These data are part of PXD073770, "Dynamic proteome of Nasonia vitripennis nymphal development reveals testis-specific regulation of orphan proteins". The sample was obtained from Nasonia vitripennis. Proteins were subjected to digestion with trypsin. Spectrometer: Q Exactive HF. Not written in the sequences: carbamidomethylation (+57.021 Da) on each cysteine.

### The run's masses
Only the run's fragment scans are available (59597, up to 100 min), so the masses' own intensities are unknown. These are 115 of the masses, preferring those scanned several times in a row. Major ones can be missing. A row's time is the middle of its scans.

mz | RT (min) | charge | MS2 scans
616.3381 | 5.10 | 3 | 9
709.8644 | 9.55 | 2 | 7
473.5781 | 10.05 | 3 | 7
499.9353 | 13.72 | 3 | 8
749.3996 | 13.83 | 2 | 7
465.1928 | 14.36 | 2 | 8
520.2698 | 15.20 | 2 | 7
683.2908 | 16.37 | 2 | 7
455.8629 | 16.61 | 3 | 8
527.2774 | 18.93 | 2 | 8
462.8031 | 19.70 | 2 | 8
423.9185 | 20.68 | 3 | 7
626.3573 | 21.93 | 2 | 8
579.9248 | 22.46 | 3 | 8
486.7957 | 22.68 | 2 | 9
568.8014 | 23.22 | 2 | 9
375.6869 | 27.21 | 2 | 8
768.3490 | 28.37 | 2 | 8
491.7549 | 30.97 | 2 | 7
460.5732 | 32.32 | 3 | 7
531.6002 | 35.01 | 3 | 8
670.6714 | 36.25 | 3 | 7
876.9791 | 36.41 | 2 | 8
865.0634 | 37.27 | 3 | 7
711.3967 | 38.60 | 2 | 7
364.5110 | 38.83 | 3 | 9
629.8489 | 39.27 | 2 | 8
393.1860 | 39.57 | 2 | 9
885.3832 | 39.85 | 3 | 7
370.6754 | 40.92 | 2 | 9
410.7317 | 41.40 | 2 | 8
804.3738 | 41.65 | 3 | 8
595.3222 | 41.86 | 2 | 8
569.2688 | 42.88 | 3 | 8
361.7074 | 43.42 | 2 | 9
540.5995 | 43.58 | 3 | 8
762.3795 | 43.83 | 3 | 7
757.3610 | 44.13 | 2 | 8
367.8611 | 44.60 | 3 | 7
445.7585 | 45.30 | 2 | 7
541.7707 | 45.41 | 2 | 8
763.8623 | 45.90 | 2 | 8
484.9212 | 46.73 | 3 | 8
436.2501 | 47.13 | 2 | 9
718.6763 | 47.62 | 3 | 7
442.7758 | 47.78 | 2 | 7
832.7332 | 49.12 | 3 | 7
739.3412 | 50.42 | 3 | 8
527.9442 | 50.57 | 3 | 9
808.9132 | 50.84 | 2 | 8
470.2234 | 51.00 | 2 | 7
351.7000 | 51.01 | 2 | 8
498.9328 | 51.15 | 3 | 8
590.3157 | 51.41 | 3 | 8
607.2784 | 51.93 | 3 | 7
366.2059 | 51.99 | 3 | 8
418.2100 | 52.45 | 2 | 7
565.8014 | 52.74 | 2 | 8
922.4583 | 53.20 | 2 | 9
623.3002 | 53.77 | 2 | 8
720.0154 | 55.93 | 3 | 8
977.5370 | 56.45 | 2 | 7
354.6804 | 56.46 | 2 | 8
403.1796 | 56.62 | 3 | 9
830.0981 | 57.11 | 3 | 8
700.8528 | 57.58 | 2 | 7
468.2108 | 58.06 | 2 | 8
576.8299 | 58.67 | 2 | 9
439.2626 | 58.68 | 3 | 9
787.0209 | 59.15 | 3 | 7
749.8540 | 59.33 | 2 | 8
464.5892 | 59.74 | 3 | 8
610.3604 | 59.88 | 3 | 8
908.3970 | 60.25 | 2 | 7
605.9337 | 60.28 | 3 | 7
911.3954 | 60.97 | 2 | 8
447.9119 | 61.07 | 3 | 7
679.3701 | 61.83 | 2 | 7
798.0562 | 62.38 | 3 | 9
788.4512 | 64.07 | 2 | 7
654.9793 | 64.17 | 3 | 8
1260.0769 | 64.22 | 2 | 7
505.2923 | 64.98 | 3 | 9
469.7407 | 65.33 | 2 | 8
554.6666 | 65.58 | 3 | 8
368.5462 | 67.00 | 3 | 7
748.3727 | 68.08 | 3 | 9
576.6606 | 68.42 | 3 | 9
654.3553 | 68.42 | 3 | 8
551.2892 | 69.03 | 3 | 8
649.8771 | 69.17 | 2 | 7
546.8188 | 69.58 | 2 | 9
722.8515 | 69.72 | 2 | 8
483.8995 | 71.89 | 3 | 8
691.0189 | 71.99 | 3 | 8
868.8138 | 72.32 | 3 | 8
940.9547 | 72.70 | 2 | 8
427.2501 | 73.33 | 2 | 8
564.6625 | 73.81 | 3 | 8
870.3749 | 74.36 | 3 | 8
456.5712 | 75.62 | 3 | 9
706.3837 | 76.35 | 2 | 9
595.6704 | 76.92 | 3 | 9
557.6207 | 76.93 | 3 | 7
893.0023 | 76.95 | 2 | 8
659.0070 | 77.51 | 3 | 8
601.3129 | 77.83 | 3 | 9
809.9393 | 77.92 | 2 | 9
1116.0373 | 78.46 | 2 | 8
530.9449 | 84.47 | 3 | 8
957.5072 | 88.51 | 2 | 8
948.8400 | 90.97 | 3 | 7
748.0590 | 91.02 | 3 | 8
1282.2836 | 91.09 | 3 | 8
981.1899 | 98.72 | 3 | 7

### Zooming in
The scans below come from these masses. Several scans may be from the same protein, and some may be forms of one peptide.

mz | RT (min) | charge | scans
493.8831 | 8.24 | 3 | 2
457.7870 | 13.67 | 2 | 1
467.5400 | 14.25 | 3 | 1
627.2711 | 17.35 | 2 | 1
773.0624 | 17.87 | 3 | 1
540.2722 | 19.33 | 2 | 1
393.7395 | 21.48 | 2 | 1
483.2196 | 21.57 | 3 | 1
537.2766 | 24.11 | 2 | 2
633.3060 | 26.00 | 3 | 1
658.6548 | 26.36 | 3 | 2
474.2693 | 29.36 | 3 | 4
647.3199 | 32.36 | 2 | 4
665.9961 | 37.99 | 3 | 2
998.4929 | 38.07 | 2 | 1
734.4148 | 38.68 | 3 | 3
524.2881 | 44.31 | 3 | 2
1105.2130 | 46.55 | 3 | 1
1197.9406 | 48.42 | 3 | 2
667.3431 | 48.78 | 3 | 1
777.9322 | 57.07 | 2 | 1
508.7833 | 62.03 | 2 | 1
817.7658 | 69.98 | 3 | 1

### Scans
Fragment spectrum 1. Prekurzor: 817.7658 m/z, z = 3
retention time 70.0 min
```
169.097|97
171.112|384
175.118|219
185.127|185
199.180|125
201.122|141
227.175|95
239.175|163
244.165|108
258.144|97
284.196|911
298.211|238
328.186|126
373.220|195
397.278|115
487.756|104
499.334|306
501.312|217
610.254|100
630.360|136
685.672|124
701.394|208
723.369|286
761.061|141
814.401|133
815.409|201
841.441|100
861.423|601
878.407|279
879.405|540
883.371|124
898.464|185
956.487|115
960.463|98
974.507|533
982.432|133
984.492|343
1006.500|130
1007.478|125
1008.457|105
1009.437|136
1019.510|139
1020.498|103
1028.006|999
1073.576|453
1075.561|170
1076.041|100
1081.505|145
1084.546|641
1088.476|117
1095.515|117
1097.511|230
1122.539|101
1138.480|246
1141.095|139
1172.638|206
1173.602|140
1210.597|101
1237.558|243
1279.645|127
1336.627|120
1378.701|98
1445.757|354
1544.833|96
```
Proposed peptide: GLLLSGDNHVCLVVLCAEKPTR (0.99)
Peak labels:
175.118,y1
373.220,y3
501.312,y4
630.360,y5
701.394,y6
861.423,y7
974.507,y8
487.756,y8++
1073.576,y9
1172.638,y10
1445.757,y12
1544.833,y13
841.441,y14++
898.464,y15++
984.492,y17++
1028.006,y18++
1084.546,y19++
723.369,y19+++
1141.095,y20++
761.061,y20+++
171.112,b2
284.196,b3
397.278,b4
1279.645,b12
1378.701,b13
956.487,y8-H2O
1076.041,y19-NH3++
199.180,internal-LL-CO
201.122,internal-LS
227.175,internal-LL
258.144,internal-EK

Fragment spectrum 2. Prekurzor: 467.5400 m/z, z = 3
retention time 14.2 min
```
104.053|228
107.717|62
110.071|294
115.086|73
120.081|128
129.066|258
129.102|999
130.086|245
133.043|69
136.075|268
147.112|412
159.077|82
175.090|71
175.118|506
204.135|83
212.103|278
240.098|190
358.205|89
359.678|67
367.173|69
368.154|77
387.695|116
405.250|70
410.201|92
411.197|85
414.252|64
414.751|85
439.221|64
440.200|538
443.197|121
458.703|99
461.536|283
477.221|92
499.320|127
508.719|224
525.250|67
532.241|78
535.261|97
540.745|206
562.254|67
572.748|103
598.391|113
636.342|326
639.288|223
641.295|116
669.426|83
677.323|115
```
Proposed peptide: QQQMRDEYM(ox)R (0.95)
Peak labels:
175.118,y1
443.197,y6++
508.719,y7++
572.748,y8++
458.703,b7++
411.197,y6-CH4SO++
540.745,y8-CH4SO++
240.098,b2-NH3
367.173,b3-H2O
368.154,b3-NH3
461.536,parent-H2O+++
104.053,imm(M)
136.075,imm(Y)

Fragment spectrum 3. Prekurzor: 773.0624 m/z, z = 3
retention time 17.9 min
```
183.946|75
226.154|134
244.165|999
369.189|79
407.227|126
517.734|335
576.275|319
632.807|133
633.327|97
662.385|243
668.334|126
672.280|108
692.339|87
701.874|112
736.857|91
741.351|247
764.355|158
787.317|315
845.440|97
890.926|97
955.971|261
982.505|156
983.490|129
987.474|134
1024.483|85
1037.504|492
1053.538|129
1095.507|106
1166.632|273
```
Proposed peptide: RPDTSDDKHVIAHHSTIYPK (0.90)
Peak labels:
244.165,y2
407.227,y3
845.440,y7
982.505,y8
1053.538,y9
1166.632,y10
701.874,y12++
369.189,b3
672.280,b6
787.317,b7
576.275,b10++
632.807,b11++
668.334,b12++
736.857,b13++
955.971,b17++
1037.504,b18++
226.154,y2-H2O
517.734,b9-H2O++
890.926,b16-NH3++

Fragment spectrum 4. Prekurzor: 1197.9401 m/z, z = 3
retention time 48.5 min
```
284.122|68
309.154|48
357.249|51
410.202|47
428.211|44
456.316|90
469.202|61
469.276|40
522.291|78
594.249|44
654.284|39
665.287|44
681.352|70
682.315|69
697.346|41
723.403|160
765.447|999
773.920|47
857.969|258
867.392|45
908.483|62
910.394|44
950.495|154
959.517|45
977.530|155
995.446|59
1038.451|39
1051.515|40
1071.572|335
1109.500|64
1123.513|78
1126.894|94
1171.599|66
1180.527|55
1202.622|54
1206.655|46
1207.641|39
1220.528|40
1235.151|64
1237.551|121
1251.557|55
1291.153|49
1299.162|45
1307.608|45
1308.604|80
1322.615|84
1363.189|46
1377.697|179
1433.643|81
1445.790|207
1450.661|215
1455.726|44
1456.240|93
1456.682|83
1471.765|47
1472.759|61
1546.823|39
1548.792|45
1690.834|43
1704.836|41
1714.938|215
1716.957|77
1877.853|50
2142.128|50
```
Proposed peptide: AAAPADNAGQQQGAAQPQTTPATPAATKPDPPDVLPK (0.90)
Peak labels:
357.249,y3
456.316,y4
765.447,y7
977.530,y9
1206.655,y11
1445.790,y14
723.403,y14++
1546.823,y15
773.920,y15++
1714.938,y17
857.969,y17++
908.483,y18++
2142.128,y21
1071.572,y21++
1235.151,y25++
1299.162,y26++
1363.189,y27++
1455.726,y29++
1126.894,y34+++
682.315,b8
867.392,b10
995.446,b11
1123.513,b12
1180.527,b13
1251.557,b14
1322.615,b15
1450.661,b16
1877.853,b20
959.517,y9-H2O
950.495,y19-NH3++
594.249,b7-NH3
665.287,b8-NH3
1433.643,b16-NH3
284.122,internal-PAD
428.211,internal-PQTT
469.202,internal-PADNA
469.276,internal-PAATK
522.291,internal-PPDVL
1456.240,y29++ isotope

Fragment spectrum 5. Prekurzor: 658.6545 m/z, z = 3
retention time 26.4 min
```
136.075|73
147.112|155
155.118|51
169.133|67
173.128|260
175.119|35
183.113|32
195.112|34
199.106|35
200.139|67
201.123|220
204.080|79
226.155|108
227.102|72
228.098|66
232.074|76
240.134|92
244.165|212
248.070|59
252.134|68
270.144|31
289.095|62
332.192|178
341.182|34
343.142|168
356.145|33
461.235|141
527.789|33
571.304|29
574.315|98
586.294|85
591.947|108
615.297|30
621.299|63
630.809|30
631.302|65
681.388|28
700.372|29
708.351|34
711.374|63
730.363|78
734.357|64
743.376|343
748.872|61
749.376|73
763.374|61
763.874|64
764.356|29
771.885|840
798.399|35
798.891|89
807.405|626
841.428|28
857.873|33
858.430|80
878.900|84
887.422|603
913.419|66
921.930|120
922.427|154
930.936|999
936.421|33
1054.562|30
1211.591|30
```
Proposed peptide: ISCAGPQTYREHLEGQK (0.99)
Peak labels:
147.112,y1
332.192,y3
461.235,y4
574.315,y5
711.374,y6
743.376,y12++
771.885,y13++
807.405,y14++
887.422,y15++
591.947,y15+++
930.936,y16++
201.123,b2
763.374,y13-NH3++
798.399,y14-H2O++
798.891,y14-NH3++
878.900,y15-NH3++
921.930,y16-H2O++
922.427,y16-NH3++
183.113,b2-H2O
343.142,b3-H2O
173.128,a2
204.080,internal-CA-CO
232.074,internal-CA
248.070,internal-SC
289.095,internal-CAG
136.075,imm(Y)
763.874,y13-NH3++ isotope

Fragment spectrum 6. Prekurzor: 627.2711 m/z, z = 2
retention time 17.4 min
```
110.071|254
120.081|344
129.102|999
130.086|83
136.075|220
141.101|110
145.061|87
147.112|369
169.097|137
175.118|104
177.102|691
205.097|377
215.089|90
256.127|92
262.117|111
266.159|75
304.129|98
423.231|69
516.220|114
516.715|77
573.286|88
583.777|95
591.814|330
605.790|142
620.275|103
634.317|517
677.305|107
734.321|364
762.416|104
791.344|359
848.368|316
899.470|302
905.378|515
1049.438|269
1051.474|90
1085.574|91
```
Proposed peptide: GFGSGGGGGGGGGGGMK (0.99)
Peak labels:
147.112,y1
620.275,y8
677.305,y9
734.321,y10
791.344,y11
848.368,y12
905.378,y13
1049.438,y15
205.097,b2
262.117,b3
129.102,y1-H2O
130.086,y1-NH3
516.220,y15-H2O++
516.715,y15-NH3++
177.102,a2
145.061,internal-GS
120.081,imm(F)
Probably co-isolated: APSVHKPNFEK, 2+, precursor 627.34. Ions: b2 169.097, b3 256.127, y5 634.317, y6 762.416, y7 899.470, y9 1085.574

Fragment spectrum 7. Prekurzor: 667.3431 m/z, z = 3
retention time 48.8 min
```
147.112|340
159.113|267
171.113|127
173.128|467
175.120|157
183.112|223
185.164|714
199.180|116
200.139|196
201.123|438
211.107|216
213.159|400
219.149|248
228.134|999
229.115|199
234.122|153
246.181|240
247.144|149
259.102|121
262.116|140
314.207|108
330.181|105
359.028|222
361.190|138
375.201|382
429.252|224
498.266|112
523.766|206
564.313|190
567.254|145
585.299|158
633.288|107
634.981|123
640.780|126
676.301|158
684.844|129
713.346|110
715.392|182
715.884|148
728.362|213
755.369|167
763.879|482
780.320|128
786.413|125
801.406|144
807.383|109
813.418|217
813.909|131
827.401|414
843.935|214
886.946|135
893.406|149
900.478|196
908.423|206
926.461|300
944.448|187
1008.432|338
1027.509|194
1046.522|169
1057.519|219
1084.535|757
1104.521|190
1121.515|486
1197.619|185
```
Proposed peptide: INFVASGNLGTVNQSHDVK (0.99)
Peak labels:
147.112,y1
246.181,y2
498.266,y4
585.299,y5
827.401,y7
926.461,y8
1027.509,y9
1084.535,y10
1197.619,y11
684.844,y13++
728.362,y14++
763.879,y15++
813.418,y16++
886.946,y17++
228.134,b2
375.201,b3
755.369,y15-NH3++
211.107,b2-NH3
1057.519,b11-NH3
200.139,a2
171.113,internal-VA
173.128,internal-TV-CO
183.112,internal-TV-H2O
201.123,internal-TV
219.149,internal-FV-CO
234.122,internal-NF-CO
247.144,internal-FV
259.102,internal-SGN
262.116,internal-NF
Probably co-isolated: VILDLM(ox)NNEEK, 2+, precursor 667.34. Ions: b2 213.159, y6 780.320, y7 893.406, y8 1008.432, y9 1121.515

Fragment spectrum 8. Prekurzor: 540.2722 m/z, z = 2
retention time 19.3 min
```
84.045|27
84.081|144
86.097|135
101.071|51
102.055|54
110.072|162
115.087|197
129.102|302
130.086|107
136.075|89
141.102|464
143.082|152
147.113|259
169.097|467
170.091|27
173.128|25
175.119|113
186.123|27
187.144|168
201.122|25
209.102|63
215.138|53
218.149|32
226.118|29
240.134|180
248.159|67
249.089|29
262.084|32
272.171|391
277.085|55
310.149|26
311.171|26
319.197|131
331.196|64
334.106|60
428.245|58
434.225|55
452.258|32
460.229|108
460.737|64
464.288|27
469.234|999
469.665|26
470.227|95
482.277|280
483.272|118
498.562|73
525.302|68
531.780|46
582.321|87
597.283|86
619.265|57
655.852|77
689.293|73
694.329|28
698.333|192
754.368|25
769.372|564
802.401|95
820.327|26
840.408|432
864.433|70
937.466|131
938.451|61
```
Proposed peptide: AAPAATYDATK (0.99)
Peak labels:
147.113,y1
248.159,y2
319.197,y3
434.225,y4
597.283,y5
698.333,y6
769.372,y7
840.408,y8
937.466,y9
469.234,y9++
143.082,b2
240.134,b3
311.171,b4
129.102,y1-H2O
130.086,y1-NH3
460.229,y9-H2O++
115.087,a2
141.102,internal-AP-CO
169.097,internal-AP
84.081,imm(K-NH3)
136.075,imm(Y)

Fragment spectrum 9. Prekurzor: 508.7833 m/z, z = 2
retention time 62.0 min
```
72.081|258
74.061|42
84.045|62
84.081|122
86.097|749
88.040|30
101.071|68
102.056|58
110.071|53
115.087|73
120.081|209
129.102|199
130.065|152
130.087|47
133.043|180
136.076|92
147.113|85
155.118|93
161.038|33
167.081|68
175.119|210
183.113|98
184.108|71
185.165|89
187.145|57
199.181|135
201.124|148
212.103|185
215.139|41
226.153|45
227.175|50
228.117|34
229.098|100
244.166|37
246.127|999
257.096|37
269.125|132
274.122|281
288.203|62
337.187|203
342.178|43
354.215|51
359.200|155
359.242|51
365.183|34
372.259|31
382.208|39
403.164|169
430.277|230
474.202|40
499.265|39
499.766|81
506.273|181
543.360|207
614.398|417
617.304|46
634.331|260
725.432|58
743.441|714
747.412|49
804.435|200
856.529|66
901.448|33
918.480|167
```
Proposed peptide: CLEALAALR (0.99)
Peak labels:
175.119,y1
288.203,y2
359.242,y3
430.277,y4
543.360,y5
614.398,y6
743.441,y7
856.529,y8
274.122,b2
403.164,b3
474.202,b4
725.432,y7-H2O
133.043,a1
246.127,a2
84.045,imm(E-H2O)
86.097,imm(L/I)
102.056,imm(E)

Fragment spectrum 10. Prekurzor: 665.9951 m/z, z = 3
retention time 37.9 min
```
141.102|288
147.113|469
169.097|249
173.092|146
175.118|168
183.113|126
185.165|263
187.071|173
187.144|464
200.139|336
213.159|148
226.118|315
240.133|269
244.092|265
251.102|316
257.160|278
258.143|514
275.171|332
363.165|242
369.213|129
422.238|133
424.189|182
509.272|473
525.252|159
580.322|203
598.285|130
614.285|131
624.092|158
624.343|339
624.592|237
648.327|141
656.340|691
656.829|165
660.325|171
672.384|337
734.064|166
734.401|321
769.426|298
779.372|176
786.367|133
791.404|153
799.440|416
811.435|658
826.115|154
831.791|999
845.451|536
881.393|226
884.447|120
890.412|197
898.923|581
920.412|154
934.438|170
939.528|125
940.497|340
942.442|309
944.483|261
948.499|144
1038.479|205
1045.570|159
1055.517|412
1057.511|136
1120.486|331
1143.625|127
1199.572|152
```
Proposed peptide: KAPQKEDGSDGNLFSFQK (0.99)
Peak labels:
147.113,y1
275.171,y2
422.238,y3
509.272,y4
656.340,y5
769.426,y6
940.497,y8
1055.517,y9
1199.572,y11
786.367,y14++
898.923,y16++
934.438,y17++
200.139,b2
614.285,b12++
257.160,y2-H2O
258.143,y2-NH3
890.412,y16-NH3++
183.113,b2-NH3
1038.479,b10-H2O
779.372,b15-NH3++
660.325,parent-NH3+++
363.165,internal-SFQ
598.285,internal-PQKED

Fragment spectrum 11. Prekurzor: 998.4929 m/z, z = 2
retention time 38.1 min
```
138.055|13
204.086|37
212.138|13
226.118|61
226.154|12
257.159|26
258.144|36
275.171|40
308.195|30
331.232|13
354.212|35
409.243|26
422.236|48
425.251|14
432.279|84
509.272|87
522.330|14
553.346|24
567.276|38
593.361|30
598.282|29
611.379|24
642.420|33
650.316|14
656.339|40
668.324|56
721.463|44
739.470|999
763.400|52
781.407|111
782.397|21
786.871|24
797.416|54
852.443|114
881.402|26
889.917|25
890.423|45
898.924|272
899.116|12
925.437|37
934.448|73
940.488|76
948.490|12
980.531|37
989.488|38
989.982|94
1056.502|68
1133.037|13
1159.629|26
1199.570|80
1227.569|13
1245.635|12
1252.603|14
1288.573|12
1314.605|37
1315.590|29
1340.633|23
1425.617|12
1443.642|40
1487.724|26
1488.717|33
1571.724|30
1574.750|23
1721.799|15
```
The same neutral mass as scan 10, at another charge and at about the same time. The peaks in common include scan 10's y2, y3, y4, y5, y8, y11, y16++ and y17++.
Proposed peptide: KAPQKEDGSDGNLFSFQK (0.99)
Peak labels:
275.171,y2
422.236,y3
509.272,y4
656.339,y5
940.488,y8
1199.570,y11
1314.605,y12
1443.642,y13
1571.724,y14
898.924,y16++
934.448,y17++
425.251,b4
553.346,b5
797.416,b7
1056.502,b10
1227.569,b12
1340.633,b13
1487.724,b14
1574.750,b15
1721.799,b16
925.437,b17++
257.159,y2-H2O
258.144,y2-NH3
1425.617,y13-H2O
889.917,y16-H2O++
890.423,y16-NH3++
989.488,parent-H2O++
989.982,parent-NH3++
354.212,internal-PQK
598.282,internal-PQKED
1488.717,b14 isotope

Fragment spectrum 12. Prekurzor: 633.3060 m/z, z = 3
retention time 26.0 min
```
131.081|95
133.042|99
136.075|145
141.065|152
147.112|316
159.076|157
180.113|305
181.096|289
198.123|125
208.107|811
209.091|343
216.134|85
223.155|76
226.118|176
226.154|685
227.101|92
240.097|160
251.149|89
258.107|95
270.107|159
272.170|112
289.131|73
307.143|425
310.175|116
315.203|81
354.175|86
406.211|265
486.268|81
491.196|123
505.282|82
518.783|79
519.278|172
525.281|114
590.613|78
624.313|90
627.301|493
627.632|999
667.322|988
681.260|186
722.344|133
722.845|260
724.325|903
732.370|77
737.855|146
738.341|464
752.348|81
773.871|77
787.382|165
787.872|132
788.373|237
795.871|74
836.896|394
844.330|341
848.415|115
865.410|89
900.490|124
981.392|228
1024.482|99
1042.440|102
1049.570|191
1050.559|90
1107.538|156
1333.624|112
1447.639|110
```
Proposed peptide: QPPKPQQLHYCDVCK (0.99)
Peak labels:
147.112,y1
307.143,y2
406.211,y3
681.260,y5
844.330,y6
981.392,y7
491.196,y7++
1447.639,y11
724.325,y11++
788.373,y12++
836.896,y13++
226.118,b2
289.131,y2-H2O
208.107,b2-H2O
209.091,b2-NH3
900.490,b8-NH3
518.783,b9-H2O++
519.278,b9-NH3++
738.341,b12-NH3++
787.382,b13-H2O++
787.872,b13-NH3++
198.123,a2
627.301,parent-H2O+++
627.632,parent-NH3+++
223.155,internal-LH-CO
226.154,internal-PK
251.149,internal-LH
354.175,internal-PQQ
133.042,imm(C(cam))
136.075,imm(Y)

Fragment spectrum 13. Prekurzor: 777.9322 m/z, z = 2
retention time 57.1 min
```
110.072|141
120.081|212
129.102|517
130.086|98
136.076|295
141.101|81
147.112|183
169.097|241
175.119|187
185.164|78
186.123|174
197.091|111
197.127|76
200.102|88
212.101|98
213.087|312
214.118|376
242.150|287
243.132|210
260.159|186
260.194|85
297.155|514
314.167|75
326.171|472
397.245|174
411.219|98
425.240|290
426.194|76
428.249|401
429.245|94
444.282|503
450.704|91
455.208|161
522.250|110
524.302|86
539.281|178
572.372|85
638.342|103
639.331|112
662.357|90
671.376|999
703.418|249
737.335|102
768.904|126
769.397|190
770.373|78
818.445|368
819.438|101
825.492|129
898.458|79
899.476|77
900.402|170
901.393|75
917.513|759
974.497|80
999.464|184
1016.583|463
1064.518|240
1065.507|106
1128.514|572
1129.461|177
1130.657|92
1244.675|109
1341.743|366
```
Proposed peptide: VNPDLVVDMKPSLK (0.99)
Peak labels:
147.112,y1
260.194,y2
444.282,y4
572.372,y5
703.418,y6
818.445,y7
917.513,y8
1016.583,y9
1244.675,y11
1341.743,y12
671.376,y12++
214.118,b2
426.194,b4
539.281,b5
638.342,b6
129.102,y1-H2O
130.086,y1-NH3
197.091,b2-NH3
522.250,b5-NH3
639.331,b12-H2O++
186.123,a2
212.101,internal-NP
213.087,internal-PD
326.171,internal-PDL
425.240,internal-PDLV
Probably co-isolated: HGM(ox)LPANYVEPAQI, 2+, precursor 778.39. Ions: y2 260.159, y4 428.249, b4 455.208, b7 737.335, b8 900.402, b9 999.464, b10 1128.514

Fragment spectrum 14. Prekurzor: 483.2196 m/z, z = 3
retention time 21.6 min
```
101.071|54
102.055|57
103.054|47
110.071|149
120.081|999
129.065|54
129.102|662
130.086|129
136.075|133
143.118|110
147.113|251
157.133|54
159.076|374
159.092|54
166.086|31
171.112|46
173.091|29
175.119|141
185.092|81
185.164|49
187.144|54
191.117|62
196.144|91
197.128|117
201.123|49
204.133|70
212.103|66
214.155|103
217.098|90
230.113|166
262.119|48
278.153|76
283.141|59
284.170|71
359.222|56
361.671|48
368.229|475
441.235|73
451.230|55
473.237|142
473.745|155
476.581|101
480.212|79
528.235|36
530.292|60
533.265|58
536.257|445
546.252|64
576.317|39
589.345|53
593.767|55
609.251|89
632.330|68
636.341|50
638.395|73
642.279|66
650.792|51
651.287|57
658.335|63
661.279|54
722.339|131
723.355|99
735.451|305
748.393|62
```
Proposed peptide: FNDPNAKDMHMK (0.99)
Peak labels:
147.113,y1
278.153,y2
546.252,y4
661.279,y5
536.257,y9++
593.767,y10++
650.792,y11++
262.119,b2
129.102,y1-H2O
130.086,y1-NH3
283.141,internal-PNA
110.071,imm(H)
120.081,imm(F)

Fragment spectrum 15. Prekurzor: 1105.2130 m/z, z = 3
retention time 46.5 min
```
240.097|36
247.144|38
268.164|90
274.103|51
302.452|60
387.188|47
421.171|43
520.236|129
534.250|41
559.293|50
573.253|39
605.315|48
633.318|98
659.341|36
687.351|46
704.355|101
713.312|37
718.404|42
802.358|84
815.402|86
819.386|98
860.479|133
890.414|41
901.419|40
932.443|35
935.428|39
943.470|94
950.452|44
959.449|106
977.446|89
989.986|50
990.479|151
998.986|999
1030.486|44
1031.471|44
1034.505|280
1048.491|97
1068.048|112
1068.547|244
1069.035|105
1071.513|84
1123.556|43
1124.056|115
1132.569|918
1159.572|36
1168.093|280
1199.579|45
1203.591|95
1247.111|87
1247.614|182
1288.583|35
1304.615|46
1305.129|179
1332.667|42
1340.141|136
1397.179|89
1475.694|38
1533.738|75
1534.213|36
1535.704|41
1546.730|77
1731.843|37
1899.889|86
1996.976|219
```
Proposed peptide: FVSDALADSAAPVAPPANAANANSNDAAKKDEAK as its M+2 isotope (0.90)
Peak labels:
718.404,y6
860.479,y8
1475.694,y14
1546.730,y15
1731.843,y17
1899.889,y19
950.452,y19++
1996.976,y20
998.986,y20++
1034.505,y21++
1132.569,y23++
1168.093,y24++
1203.591,y25++
1247.111,y26++
1304.615,y27++
1340.141,y28++
247.144,b2
520.236,b5
633.318,b6
704.355,b7
819.386,b8
977.446,b10
1048.491,b11
1071.513,y10-H2O
1159.572,y11-NH3
989.986,y20-H2O++
990.479,y20-NH3++
1123.556,y23-H2O++
1124.056,y23-NH3++
959.449,b10-H2O
1030.486,b11-H2O
268.164,internal-APV
274.103,internal-SDA
1247.614,y26++ isotope

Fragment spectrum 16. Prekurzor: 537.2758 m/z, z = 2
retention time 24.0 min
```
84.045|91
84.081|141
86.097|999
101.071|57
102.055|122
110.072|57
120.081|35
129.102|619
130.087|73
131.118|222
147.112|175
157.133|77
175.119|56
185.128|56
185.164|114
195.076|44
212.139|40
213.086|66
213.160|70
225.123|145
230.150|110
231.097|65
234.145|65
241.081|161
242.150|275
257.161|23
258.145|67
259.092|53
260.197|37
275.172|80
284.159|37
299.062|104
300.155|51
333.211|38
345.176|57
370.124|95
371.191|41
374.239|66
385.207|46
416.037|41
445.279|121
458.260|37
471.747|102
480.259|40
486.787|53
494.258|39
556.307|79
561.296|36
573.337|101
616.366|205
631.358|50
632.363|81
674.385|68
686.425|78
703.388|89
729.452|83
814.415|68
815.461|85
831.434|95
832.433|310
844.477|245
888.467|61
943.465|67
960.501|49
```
Proposed peptide: EEELQAVQK (0.99)
Peak labels:
147.112,y1
275.172,y2
374.239,y3
445.279,y4
573.337,y5
686.425,y6
815.461,y7
259.092,b2
129.102,y1-H2O
130.087,y1-NH3
257.161,y2-H2O
258.145,y2-NH3
556.307,y5-NH3
241.081,b2-H2O
370.124,b3-H2O
102.055,a1
231.097,a2
371.191,internal-ELQ
84.045,imm(E-H2O)
84.081,imm(K-NH3)
86.097,imm(L/I)
101.071,imm(Q)

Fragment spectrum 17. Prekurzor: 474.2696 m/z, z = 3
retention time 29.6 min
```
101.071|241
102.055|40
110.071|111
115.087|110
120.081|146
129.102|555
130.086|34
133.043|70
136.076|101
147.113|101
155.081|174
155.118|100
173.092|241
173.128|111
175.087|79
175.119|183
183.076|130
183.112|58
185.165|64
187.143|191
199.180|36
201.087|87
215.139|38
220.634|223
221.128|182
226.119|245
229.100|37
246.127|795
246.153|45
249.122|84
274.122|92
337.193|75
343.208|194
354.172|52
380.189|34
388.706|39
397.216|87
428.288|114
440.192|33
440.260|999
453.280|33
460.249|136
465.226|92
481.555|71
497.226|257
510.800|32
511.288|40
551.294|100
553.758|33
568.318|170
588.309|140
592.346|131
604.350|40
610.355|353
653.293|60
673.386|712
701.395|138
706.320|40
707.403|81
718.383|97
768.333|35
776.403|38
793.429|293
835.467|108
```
Proposed peptide: EASLKVPQQPPAR (0.99)
Peak labels:
175.119,y1
246.153,y2
343.208,y3
440.260,y4
220.634,y4++
568.318,y5
793.429,y7
397.216,y7++
510.800,y9++
201.087,b2
551.294,y5-NH3
776.403,y7-NH3
388.706,y7-NH3++
183.076,b2-H2O
511.288,b5-H2O
610.355,b6-H2O
707.403,b7-H2O
835.467,b8-H2O
102.055,a1
173.092,a2
428.288,internal-SLKV
453.280,internal-KVPQ
101.071,imm(Q)

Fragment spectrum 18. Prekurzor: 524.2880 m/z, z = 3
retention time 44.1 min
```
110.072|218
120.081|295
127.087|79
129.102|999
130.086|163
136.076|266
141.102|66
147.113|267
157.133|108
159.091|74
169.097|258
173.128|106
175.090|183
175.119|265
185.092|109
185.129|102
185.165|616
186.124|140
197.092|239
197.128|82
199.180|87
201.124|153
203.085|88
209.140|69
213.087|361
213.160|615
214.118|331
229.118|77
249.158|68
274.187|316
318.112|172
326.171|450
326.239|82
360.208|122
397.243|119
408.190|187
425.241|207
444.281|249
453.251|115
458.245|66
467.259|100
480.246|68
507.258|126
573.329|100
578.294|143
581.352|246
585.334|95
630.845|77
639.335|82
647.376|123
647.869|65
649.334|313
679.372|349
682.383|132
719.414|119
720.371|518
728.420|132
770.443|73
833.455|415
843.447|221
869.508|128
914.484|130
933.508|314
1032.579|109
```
Compared with scan 13, this peptide measures about 15.99 Da heavier. Shared peaks include that scan's b2, y1 and y4. Moved by the same mass, divided by the ion's charge: that scan's y6 to 719.414, y8 to 933.508, y9 to 1032.579, y12++ to 679.372.
Proposed peptide: VNPDLVVDM(ox)KPSLK (0.99)
Peak labels:
147.113,y1
444.281,y4
719.414,y6
360.208,y6++
933.508,y8
467.259,y8++
1032.579,y9
573.329,y10++
630.845,y11++
679.372,y12++
453.251,y12+++
214.118,b2
129.102,y1-H2O
130.086,y1-NH3
770.443,y7-CH4SO
869.508,y8-CH4SO
458.245,y8-H2O++
647.376,y12-CH4SO++
197.092,b2-NH3
408.190,b4-H2O
186.124,a2
326.171,internal-PDL
425.241,internal-PDLV
639.335,internal-PDLVVD
Probably co-isolated: VLIAAAVCTK, 2+, precursor 523.31. Ions: b2 213.160, y4 507.258, y5 578.294, y6 649.334, y7 720.371, y8 833.455

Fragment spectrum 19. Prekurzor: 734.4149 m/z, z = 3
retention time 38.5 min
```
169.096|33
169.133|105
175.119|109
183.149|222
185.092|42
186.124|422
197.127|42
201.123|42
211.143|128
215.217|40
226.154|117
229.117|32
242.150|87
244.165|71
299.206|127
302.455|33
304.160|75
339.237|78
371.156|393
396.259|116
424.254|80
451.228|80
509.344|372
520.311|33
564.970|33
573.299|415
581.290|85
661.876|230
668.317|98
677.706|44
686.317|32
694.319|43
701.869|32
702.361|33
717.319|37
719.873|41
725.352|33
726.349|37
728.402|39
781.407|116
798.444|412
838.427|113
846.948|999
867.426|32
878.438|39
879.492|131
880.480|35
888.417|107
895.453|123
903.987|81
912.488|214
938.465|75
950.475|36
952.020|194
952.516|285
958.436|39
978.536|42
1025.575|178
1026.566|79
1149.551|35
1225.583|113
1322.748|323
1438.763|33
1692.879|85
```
Proposed peptide: LGKPIPSADPTVLNPKPSAGNK (0.90)
Peak labels:
573.299,y6
798.444,y8
912.488,y9
1025.575,y10
1322.748,y13
661.876,y13++
1692.879,y17
846.948,y17++
952.020,y19++
299.206,b3
396.259,b4
509.344,b5
879.492,b9
895.453,y9-NH3
838.427,y17-NH3++
728.402,parent-H2O+++
183.149,internal-PI-CO
185.092,internal-PS
186.124,internal-GK
201.123,internal-TV
211.143,internal-PI
226.154,internal-KP
339.237,internal-KPI
371.156,internal-PSAD
424.254,internal-VLNP
581.290,internal-PIPSAD
952.516,y19++ isotope

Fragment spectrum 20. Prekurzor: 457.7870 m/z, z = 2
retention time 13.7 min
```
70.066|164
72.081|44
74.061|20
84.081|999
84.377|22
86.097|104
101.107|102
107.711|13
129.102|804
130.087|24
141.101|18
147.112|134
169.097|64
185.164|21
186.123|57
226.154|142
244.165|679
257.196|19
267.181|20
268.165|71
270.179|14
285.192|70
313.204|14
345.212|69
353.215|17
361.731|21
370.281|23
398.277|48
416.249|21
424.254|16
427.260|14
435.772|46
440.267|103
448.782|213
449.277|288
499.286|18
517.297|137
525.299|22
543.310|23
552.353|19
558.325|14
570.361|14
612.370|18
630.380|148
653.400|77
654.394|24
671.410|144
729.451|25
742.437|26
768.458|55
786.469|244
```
Proposed peptide: KGVITATPK (0.99)
Peak labels:
147.112,y1
244.165,y2
345.212,y3
416.249,y4
517.297,y5
630.380,y6
729.451,y7
786.469,y8
186.123,b2
285.192,b3
398.277,b4
570.361,b6
671.410,b7
768.458,b8
129.102,y1-H2O
130.087,y1-NH3
226.154,y2-H2O
499.286,y5-H2O
612.370,y6-H2O
169.097,b2-NH3
267.181,b3-H2O
268.165,b3-NH3
552.353,b6-H2O
653.400,b7-H2O
101.107,a1
257.196,a3
370.281,a4
448.782,parent-H2O++
449.277,parent-NH3++
270.179,internal-GVI
70.066,imm(P)
72.081,imm(V)
74.061,imm(T)
84.081,imm(K-NH3)
86.097,imm(L/I)

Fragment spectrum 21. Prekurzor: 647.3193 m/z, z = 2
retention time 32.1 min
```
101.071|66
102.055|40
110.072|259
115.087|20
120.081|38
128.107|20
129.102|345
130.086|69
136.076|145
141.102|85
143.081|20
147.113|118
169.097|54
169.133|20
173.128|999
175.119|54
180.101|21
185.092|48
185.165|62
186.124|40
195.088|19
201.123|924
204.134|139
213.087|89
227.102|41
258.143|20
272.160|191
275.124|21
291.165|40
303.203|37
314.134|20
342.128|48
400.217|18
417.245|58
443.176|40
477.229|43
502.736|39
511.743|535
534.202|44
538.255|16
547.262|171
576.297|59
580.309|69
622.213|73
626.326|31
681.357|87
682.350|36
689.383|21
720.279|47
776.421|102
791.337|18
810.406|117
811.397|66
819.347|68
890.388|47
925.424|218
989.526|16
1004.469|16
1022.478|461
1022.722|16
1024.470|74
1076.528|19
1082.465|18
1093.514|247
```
Proposed peptide: TVAPDETYNVGK (0.99)
Peak labels:
147.113,y1
204.134,y2
303.203,y3
417.245,y4
580.309,y5
681.357,y6
810.406,y7
925.424,y8
1022.478,y9
511.743,y9++
1093.514,y10
547.262,y10++
201.123,b2
272.160,b3
129.102,y1-H2O
130.086,y1-NH3
186.124,y2-H2O
400.217,y4-NH3
1004.469,y9-H2O
502.736,y9-H2O++
538.255,y10-H2O++
173.128,a2
141.102,internal-AP-CO
169.097,internal-AP
185.092,internal-PD-CO
213.087,internal-PD
342.128,internal-PDE
443.176,internal-PDET
720.279,internal-PDETYN
102.055,imm(E)
136.076,imm(Y)

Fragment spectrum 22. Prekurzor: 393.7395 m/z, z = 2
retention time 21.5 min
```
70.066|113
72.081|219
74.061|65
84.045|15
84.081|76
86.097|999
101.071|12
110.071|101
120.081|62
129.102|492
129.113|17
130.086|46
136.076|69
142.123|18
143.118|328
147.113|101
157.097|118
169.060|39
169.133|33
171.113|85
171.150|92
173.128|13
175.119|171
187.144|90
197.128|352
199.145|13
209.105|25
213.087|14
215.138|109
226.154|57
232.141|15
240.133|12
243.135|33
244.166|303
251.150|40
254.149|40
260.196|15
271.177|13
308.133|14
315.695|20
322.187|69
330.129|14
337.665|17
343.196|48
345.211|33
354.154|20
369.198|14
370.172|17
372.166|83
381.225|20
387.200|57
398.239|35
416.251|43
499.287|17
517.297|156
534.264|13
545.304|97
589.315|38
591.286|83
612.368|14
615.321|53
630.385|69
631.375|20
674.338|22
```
Against scan 20, this peptide measures about 128.09 Da lighter. Recurring here: scan 20's y1, y2, y3, y4, y5 and y6. Shifted by that mass: that scan's b3 to 157.097 (b2 here).
Proposed peptide: GVITATPK (0.99)
Peak labels:
147.113,y1
244.166,y2
345.211,y3
416.251,y4
517.297,y5
630.385,y6
315.695,y6++
157.097,b2
130.086,y1-NH3
226.154,y2-H2O
398.239,y4-H2O
499.287,y5-H2O
612.368,y6-H2O
129.102,a2
187.144,internal-IT-CO
197.128,internal-IT-H2O
215.138,internal-IT
70.066,imm(P)
72.081,imm(V)
74.061,imm(T)
84.081,imm(K-NH3)
86.097,imm(L/I)

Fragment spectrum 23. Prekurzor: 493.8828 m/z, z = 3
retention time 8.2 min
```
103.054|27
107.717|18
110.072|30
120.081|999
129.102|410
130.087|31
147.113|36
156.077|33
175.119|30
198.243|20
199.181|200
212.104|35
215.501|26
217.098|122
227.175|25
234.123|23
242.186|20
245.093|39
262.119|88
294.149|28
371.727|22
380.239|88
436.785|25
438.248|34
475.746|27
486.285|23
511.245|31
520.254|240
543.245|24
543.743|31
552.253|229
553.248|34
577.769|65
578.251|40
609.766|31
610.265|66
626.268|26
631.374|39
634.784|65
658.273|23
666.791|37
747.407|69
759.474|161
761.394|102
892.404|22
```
Relative to scan 14, this peptide measures about 31.99 Da heavier. Shared peaks include scan 14's b2 and y1. Moved by the same mass, divided by the ion's charge: scan 14's y9++ to 552.253, y10++ to 609.766, y11++ to 666.791.
Proposed peptide: FNDPNAKDM(ox)HM(ox)K (0.99)
Peak labels:
147.113,y1
294.149,y2
892.404,y7
552.253,y9++
609.766,y10++
666.791,y11++
262.119,b2
129.102,y1-H2O
130.087,y1-NH3
520.254,y9-CH4SO++
543.245,y9-H2O++
543.743,y9-NH3++
577.769,y10-CH4SO++
245.093,b2-NH3
234.123,a2
212.104,internal-PN
110.072,imm(H)
120.081,imm(F)

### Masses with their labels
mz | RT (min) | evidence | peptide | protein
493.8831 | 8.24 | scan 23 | FNDPNAKDM(ox)HM(ox)K | DZF domain-containing protein (A0A7M7Q2H5)
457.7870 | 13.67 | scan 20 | KGVITATPK | DZF domain-containing protein (A0A7M7Q2H5)
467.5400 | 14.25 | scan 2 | QQQMRDEYM(ox)R | DZF domain-containing protein (A0A7M7Q2H5)
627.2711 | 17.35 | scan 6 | GFGSGGGGGGGGGGGMK | DZF domain-containing protein (A0A7M7Q2H5)
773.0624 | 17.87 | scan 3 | RPDTSDDKHVIAHHSTIYPK | DZF domain-containing protein (A0A7M7Q2H5)
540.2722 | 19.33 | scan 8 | AAPAATYDATK | DZF domain-containing protein (A0A7M7Q2H5)
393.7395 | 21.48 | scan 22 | GVITATPK | DZF domain-containing protein (A0A7M7Q2H5)
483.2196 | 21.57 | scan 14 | FNDPNAKDMHMK | DZF domain-containing protein (A0A7M7Q2H5)
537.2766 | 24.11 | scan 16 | EEELQAVQK | DZF domain-containing protein (A0A7M7Q2H5)
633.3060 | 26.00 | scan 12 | QPPKPQQLHYCDVCK | DZF domain-containing protein (A0A7M7Q2H5)
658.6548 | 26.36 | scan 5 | ISCAGPQTYREHLEGQK | DZF domain-containing protein (A0A7M7Q2H5)
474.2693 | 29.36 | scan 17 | EASLKVPQQPPAR | DZF domain-containing protein (A0A7M7Q2H5)
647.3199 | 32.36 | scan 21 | TVAPDETYNVGK | DZF domain-containing protein (A0A7M7Q2H5)
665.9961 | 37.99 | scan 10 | KAPQKEDGSDGNLFSFQK | DZF domain-containing protein (A0A7M7Q2H5)
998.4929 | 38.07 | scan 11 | KAPQKEDGSDGNLFSFQK | DZF domain-containing protein (A0A7M7Q2H5)
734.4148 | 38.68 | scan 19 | LGKPIPSADPTVLNPKPSAGNK | DZF domain-containing protein (A0A7M7Q2H5)
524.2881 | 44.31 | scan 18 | VNPDLVVDM(ox)KPSLK | DZF domain-containing protein (A0A7M7Q2H5)
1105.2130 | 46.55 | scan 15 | FVSDALADSAAPVAPPANAANANSNDAAKKDEAK as its M+2 isotope | DZF domain-containing protein (A0A7M7Q2H5)
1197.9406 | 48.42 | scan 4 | AAAPADNAGQQQGAAQPQTTPATPAATKPDPPDVLPK | DZF domain-containing protein (A0A7M7Q2H5)
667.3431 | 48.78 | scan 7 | INFVASGNLGTVNQSHDVK | DZF domain-containing protein (A0A7M7Q2H5)
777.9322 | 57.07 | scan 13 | VNPDLVVDMKPSLK | DZF domain-containing protein (A0A7M7Q2H5)
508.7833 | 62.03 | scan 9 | CLEALAALR | DZF domain-containing protein (A0A7M7Q2H5)
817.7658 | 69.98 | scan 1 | GLLLSGDNHVCLVVLCAEKPTR | DZF domain-containing protein (A0A7M7Q2H5)

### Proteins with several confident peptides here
- Scans 1, 2, 3, 4, 5, 6, 7, 8, 9, 10, 11, 12, 13, 14, 15, 16, 17, 18, 19, 20, 21, 22 and 23: 20 peptides of DZF domain-containing protein (A0A7M7Q2H5). These scans cover residues 88-98, 229-245, 251-282, 287-299, 339-360, 366-393, 441-452, 464-477, 493-502, 574-602, 613-664, 684-705, 721-732, 763-799 and 802-810 of its 982 residues.